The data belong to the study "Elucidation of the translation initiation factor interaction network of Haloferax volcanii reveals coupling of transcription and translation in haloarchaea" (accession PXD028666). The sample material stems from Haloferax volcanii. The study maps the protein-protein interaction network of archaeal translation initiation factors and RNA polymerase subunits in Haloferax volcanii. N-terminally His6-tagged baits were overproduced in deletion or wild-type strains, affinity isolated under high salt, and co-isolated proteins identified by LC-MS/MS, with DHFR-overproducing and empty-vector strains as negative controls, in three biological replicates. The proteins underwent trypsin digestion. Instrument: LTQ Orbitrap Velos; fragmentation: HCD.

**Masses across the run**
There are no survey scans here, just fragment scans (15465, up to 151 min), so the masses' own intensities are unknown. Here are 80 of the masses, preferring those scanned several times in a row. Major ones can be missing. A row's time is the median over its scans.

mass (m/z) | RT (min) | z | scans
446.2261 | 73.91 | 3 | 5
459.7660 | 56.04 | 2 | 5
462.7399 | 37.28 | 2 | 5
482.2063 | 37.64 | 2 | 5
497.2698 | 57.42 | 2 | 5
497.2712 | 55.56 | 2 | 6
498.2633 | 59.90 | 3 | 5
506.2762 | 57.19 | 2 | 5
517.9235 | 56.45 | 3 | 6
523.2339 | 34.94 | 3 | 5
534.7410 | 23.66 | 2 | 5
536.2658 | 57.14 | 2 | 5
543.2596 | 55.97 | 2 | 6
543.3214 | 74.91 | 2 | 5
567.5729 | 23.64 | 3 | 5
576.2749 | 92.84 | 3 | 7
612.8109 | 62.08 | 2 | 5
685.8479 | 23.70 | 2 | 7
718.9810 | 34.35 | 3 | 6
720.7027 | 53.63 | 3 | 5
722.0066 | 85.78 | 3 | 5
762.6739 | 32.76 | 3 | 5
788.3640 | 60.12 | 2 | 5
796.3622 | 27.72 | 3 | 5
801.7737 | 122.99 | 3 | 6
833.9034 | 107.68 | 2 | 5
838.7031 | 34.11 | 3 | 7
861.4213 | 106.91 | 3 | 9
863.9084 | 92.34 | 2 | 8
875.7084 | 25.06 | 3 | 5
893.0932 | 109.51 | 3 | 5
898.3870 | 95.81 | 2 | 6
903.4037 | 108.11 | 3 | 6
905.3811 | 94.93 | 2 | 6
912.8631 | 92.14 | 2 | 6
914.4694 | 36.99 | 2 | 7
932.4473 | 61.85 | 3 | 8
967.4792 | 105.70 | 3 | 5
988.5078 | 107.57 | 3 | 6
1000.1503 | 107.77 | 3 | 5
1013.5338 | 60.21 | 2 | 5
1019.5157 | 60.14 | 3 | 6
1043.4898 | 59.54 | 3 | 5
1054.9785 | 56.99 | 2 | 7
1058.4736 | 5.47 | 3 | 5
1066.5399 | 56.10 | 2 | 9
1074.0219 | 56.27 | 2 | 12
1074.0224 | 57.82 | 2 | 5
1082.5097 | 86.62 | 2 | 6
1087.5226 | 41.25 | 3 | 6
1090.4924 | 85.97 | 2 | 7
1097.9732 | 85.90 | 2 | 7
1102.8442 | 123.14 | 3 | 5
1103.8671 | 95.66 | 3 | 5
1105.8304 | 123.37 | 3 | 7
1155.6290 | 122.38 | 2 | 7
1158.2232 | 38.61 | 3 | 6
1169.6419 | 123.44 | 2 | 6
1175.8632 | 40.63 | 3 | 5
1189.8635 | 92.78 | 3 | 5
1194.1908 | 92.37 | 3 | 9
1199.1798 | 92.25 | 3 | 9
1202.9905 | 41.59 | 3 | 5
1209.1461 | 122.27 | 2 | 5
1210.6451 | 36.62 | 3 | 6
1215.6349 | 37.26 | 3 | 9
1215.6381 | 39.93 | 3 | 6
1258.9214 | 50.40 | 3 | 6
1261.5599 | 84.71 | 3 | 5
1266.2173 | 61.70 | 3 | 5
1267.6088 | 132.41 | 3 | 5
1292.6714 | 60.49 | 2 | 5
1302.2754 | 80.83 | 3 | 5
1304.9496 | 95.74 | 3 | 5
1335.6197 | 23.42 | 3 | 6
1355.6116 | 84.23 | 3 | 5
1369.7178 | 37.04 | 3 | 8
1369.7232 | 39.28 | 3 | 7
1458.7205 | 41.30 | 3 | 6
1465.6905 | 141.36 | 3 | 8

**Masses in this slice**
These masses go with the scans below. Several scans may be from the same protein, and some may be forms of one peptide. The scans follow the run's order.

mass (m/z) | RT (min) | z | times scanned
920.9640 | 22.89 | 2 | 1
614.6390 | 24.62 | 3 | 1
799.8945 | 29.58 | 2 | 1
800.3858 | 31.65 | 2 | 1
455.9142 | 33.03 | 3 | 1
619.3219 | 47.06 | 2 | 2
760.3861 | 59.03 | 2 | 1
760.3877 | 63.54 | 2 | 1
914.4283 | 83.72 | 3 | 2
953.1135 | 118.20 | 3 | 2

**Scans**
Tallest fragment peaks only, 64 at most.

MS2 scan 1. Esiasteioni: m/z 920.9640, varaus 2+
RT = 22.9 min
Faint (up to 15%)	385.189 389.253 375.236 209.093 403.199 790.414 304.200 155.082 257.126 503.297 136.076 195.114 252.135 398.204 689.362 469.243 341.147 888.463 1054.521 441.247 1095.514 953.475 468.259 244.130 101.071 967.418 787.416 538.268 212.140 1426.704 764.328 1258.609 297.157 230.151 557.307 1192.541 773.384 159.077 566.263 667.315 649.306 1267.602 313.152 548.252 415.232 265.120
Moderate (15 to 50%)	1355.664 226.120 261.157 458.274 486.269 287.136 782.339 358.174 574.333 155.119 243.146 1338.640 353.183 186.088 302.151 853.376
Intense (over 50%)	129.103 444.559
Explained peaks: 129.103 (y1-H2O), 1355.664 (y12), 226.120 (APG internal), 261.157 (y2), 458.274 (a5), 486.269 (b5), 287.136 (TGQ internal), 358.174 (TGQA internal), 574.333 (y5), 243.146 (y2-H2O), 1338.640 (b13), 302.151 (PGF internal), 389.253 (y3), 403.199 (PGFT internal), 790.414 (y7), 257.126 (GQA internal), 503.297 (y4), 136.076 (imm(Y)), 398.204 (b4-NH3), 689.362 (y6), 469.243 (b5-NH3), 888.463 (b9), 1054.521 (y9), 953.475 (y8), 468.259 (b5-H2O), 244.130 (y2-NH3), 101.071 (imm(Q)), 787.416 (b8), 212.140 (b2-H2O), 1426.704 (y13), 1258.609 (y11), 297.157 (QAP internal), 230.151 (b2), 557.307 (y5-NH3), 773.384 (y7-NH3), 566.263 (PGFTY internal), 667.315 (PGFTYT internal), 1267.602 (b12), 415.232 (b4)
Top hit: KTGQAPGFTYTDANKNK
Match confidence: very high

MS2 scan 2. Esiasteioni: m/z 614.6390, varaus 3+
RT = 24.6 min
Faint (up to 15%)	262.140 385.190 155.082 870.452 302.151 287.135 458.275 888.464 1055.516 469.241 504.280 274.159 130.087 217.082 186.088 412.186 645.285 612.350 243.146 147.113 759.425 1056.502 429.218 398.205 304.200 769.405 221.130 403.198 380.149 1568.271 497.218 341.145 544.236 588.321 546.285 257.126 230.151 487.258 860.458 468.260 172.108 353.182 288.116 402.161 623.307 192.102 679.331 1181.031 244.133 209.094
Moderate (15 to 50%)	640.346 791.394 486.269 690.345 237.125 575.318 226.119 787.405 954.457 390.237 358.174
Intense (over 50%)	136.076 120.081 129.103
Relative to scan 1, this peptide measures about 0.98 Da heavier. The peaks in common include scan 1's b2, b5 and b9. Shifted by that mass: scan 1's y2 to 262.140, y3 to 390.237, y4 to 504.280, y5 to 575.318, y6 to 690.345.
Explained peaks: 136.076 (imm(Y)), 120.081 (imm(F)), 129.103 (y1-H2O), 640.346 (b7), 791.394 (y7), 486.269 (b5), 690.345 (y6), 575.318 (y5), 226.119 (APG internal), 954.457 (y8), 390.237 (y3), 358.174 (NKN(+0.98) internal), 262.140 (y2), 155.082 (PG internal), 870.452 (b9-H2O), 302.151 (PGF internal), 287.135 (TGQ internal), 458.275 (a5), 888.464 (b9), 469.241 (b5-NH3), 504.280 (y4), 130.087 (y1-NH3), 217.082 (TD internal), 186.088 (GQ internal), 412.186 (FTY internal), 612.350 (a7), 243.146 (NK internal), 147.113 (y1), 429.218 (DANK internal), 398.205 (b4-NH3), 769.405 (b8-H2O), 403.198 (PGFT internal), 380.149 (YTD internal), 257.126 (GQA internal), 230.151 (b2), 487.258 (y4-NH3), 860.458 (a9), 468.260 (b5-H2O), 288.116 (TDA internal), 402.161 (TDAN internal), 244.133 (y4-NH3++)
Top hit: KTGQAPGFTYTDANKN(+0.98)K
Match confidence: moderate

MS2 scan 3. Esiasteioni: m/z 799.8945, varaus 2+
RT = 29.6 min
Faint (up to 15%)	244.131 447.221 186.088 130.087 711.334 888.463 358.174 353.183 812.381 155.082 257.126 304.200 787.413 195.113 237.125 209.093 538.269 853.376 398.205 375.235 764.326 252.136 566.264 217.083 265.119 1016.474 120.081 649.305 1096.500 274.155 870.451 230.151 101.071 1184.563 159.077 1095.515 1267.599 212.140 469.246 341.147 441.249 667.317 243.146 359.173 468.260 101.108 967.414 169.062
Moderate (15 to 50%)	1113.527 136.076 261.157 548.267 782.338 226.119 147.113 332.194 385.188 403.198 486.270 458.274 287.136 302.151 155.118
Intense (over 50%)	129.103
Relative to scan 1, this peptide measures about 242.14 Da lighter. The peaks in common include that scan's b2, b5, b8, b9, b12 and y2. Moved by the same mass: that scan's y3 to 147.113 (y1 here), y5 to 332.194 (y3 here), y6 to 447.221 (y4 here), y7 to 548.267 (y5 here), y8 to 711.334 (y6 here).
Explained peaks: 129.103 (y1-H2O), 1113.527 (y10), 136.076 (imm(Y)), 261.157 (y2), 548.267 (y5), 226.119 (APG internal), 147.113 (y1), 332.194 (y3), 403.198 (PGFT internal), 486.270 (b5), 458.274 (a5), 287.136 (TGQ internal), 302.151 (PGF internal), 244.131 (y2-NH3), 447.221 (y4), 186.088 (GQ internal), 130.087 (y1-NH3), 711.334 (y6), 888.463 (b9), 358.174 (TGQA internal), 812.381 (y7), 155.082 (PG internal), 257.126 (GQA internal), 787.413 (b8), 237.125 (TY-CO internal), 398.205 (b4-NH3), 566.264 (PGFTY internal), 217.083 (TD internal), 265.119 (TY internal), 1016.474 (y9), 120.081 (imm(F)), 1096.500 (y10-NH3), 870.451 (b9-H2O), 230.151 (b2), 101.071 (imm(Q)), 1184.563 (y11), 159.077 (TG internal), 1095.515 (y10-H2O), 1267.599 (b12), 212.140 (b2-H2O), 469.246 (b5-NH3), 667.317 (PGFTYT internal), 243.146 (y2-H2O), 359.173 (TGQA internal iso1), 468.260 (b5-H2O), 101.108 (a1)
Top hit: KTGQAPGFTYTDANK
Match confidence: very high

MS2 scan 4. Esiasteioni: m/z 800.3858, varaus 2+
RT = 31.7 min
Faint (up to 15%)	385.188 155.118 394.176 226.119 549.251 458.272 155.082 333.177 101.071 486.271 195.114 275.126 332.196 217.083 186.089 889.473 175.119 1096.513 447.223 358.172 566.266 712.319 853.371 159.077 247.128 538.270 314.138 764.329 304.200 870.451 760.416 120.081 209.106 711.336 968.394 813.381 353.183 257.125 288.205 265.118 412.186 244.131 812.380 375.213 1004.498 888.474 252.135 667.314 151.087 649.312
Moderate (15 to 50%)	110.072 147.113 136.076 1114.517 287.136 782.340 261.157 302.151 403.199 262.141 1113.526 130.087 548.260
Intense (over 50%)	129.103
Compared with scan 3, this peptide measures about 0.98 Da heavier. Recurring here: that scan's b5, b9 and y1. Moved by the same mass: that scan's y2 to 262.141, y3 to 333.177, y5 to 549.251, y6 to 712.319, y7 to 813.381.
Explained peaks: 129.103 (y1-H2O), 147.113 (y1), 136.076 (imm(Y)), 1114.517 (y10), 287.136 (TGQ internal), 302.151 (PGF internal), 403.199 (PGFT internal), 262.141 (y2), 130.087 (y1-NH3), 394.176 (FTY-H2O internal), 226.119 (APG internal), 549.251 (y5), 458.272 (a5), 333.177 (y3), 101.071 (imm(Q)), 486.271 (b5), 1096.513 (y10-H2O), 358.172 (TGQA internal), 566.266 (PGFTY internal), 712.319 (y6), 870.451 (b9-H2O), 120.081 (imm(F)), 813.381 (y7), 257.125 (GQA internal), 412.186 (FTY internal), 244.131 (y2-H2O), 888.474 (b9), 667.314 (PGFTYT internal)
Top hit: KTGQAPGFTYTDAN(+0.98)K
Match confidence: moderate

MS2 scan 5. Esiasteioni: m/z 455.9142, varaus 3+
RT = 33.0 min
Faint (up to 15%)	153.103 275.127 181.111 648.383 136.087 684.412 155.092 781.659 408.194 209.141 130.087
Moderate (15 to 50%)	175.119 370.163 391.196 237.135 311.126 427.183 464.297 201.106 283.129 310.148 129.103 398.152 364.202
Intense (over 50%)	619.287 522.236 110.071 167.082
Explained peaks: 619.287 (y5), 522.236 (y4), 110.071 (imm(H)), 175.119 (y1), 391.196 (y3), 237.135 (VH internal), 464.297 (b4), 310.148 (y5++), 648.383 (b6), 209.141 (VH-CO internal)
Top hit: KVHVPSVPMSER
Match confidence: very high

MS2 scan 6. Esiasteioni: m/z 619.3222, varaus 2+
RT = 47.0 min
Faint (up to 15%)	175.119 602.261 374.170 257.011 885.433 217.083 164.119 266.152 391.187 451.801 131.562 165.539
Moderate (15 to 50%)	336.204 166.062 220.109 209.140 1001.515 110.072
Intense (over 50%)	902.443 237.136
Explained peaks: 902.443 (y8), 237.136 (b2), 336.204 (b3), 209.140 (a2), 1001.515 (y9), 110.072 (imm(H)), 175.119 (y1), 602.261 (y5-NH3), 374.170 (y3-NH3), 217.083 (SE internal)
Top hit: VHVPSVPMSER
Match confidence: high

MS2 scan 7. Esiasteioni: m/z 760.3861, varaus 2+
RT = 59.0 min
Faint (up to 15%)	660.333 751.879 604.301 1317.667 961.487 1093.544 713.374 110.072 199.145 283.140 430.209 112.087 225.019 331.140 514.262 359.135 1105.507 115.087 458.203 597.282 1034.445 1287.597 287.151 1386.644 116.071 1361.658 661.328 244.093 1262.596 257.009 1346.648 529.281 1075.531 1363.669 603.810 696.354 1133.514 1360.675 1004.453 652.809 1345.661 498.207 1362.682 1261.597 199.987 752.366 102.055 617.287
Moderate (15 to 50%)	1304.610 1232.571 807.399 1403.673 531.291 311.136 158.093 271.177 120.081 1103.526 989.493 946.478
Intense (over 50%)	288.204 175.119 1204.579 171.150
Explained peaks: 288.204 (y2), 175.119 (y1), 1204.579 (a10), 1232.571 (b10), 158.093 (y1-NH3), 271.177 (y2-NH3), 120.081 (imm(F)), 1103.526 (b9), 751.879 (precursor-NH3++), 1317.667 (a11), 112.087 (imm(R-NH3)), 1346.648 (b11 iso1), 1075.531 (a9), 1345.661 (b11), 102.055 (imm(E))
Top hit: (+42.01)-MNERFGKTPELR
Match confidence: very low
Alternatives: MNERFGK(+42.01)TPELR - very low

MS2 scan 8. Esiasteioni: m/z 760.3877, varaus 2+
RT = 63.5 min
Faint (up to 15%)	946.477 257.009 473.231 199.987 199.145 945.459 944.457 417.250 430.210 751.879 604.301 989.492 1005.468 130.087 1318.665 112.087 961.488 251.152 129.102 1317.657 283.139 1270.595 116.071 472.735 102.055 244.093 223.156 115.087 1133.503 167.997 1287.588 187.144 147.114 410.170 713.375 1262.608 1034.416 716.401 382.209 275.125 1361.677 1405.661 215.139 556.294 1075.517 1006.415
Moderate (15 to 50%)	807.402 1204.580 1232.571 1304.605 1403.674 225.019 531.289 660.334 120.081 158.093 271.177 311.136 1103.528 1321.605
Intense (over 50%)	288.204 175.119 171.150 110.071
Explained peaks: 288.204 (y2), 175.119 (y1), 1204.580 (a10), 1232.571 (b10), 120.081 (imm(F)), 158.093 (y1-NH3), 271.177 (y2-NH3), 1103.528 (b9), 417.250 (y3), 751.879 (precursor-NH3++), 112.087 (imm(R-NH3)), 102.055 (imm(E))
Top hit: (+42.01)-MNERFGKTPELR
Match confidence: low
Alternatives: MNERFGK(+42.01)TPELR - very low

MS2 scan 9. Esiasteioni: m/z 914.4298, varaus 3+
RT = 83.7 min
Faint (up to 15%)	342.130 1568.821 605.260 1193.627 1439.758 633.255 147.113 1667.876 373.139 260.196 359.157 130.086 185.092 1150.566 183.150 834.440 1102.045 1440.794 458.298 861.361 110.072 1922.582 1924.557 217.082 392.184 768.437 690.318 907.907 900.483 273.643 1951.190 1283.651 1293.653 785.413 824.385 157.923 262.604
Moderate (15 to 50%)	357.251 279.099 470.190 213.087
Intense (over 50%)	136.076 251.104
Explained peaks: 136.076 (imm(Y)), 251.104 (a2), 357.251 (y3), 279.099 (b2), 470.190 (PDEQ internal), 213.087 (PD internal), 342.130 (PDE internal), 1568.821 (y13), 1193.627 (y10), 1439.758 (y12), 633.255 (PDEQY internal), 147.113 (y1), 1667.876 (y14), 373.139 (DEQ internal), 260.196 (y2), 130.086 (y1-NH3), 185.092 (PD-CO internal), 1150.566 (y19++), 834.440 (y14++), 1102.045 (y18++), 458.298 (y4), 110.072 (imm(H)), 217.082 (ES internal), 392.184 (YVE internal), 900.483 (y8), 785.413 (y7-H2O)
Top hit: DYYPDEQYVEFVHRPESETPLK
Match confidence: very high

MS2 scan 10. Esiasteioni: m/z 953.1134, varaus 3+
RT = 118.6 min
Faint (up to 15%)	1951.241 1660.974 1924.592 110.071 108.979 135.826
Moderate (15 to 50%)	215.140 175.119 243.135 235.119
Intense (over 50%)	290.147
Explained peaks: 290.147 (b3), 215.140 (LT internal), 175.119 (y1), 243.135 (EL internal), 110.071 (imm(H))
Top hit: FAADETVARAREVHELTYEESYDR
Match confidence: low

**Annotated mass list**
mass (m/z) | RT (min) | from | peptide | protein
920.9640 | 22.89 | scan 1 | KTGQAPGFTYTDANKNK | CYCS of Equus caballus, a contaminant
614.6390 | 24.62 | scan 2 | KTGQAPGFTYTDANKN(+0.98)K (uncertain) | CYCS of Equus caballus, a contaminant, if the peptide is right
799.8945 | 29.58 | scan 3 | KTGQAPGFTYTDANK | CYCS of Equus caballus, a contaminant
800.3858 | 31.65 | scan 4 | KTGQAPGFTYTDAN(+0.98)K (uncertain) | CYCS of Equus caballus, a contaminant, if the peptide is right
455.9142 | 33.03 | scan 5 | KVHVPSVPMSER | Tyrosine-type recombinase/integrase (A0A558G9V3)
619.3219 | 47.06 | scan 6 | VHVPSVPMSER | Tyrosine-type recombinase/integrase (A0A558G9V3)
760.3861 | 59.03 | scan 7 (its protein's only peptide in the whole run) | (+42.01)-MNERFGKTPELR (only a guess) | 2-isopropylmalate synthase (A0A558FZP8), if the peptide is right (rests on one peptide)
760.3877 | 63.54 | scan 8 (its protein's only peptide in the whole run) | (+42.01)-MNERFGKTPELR (only a guess) | 2-isopropylmalate synthase (A0A558FZP8), if the peptide is right (rests on one peptide)
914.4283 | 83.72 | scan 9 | DYYPDEQYVEFVHRPESETPLK | Tyrosine-type recombinase/integrase (A0A558G9V3)
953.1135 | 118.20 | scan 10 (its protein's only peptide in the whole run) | FAADETVARAREVHELTYEESYDR (only a guess) | Uncharacterized protein (A0A6C0UR09), if the peptide is right (rests on one peptide)

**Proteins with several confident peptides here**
- Scans 1 and 3: 2 peptides of Cytochrome c (CYCS, P00004, Equus caballus), a common contaminant. These scans cover residues 40-56 of its 105 residues. Scans 2 and 4 may belong here too.
- Scans 5, 6 and 9: 3 peptides of Tyrosine-type recombinase/integrase (FQA18_11365, A0A558G9V3). These scans cover residues 103-114 and 167-188 of its 343 residues.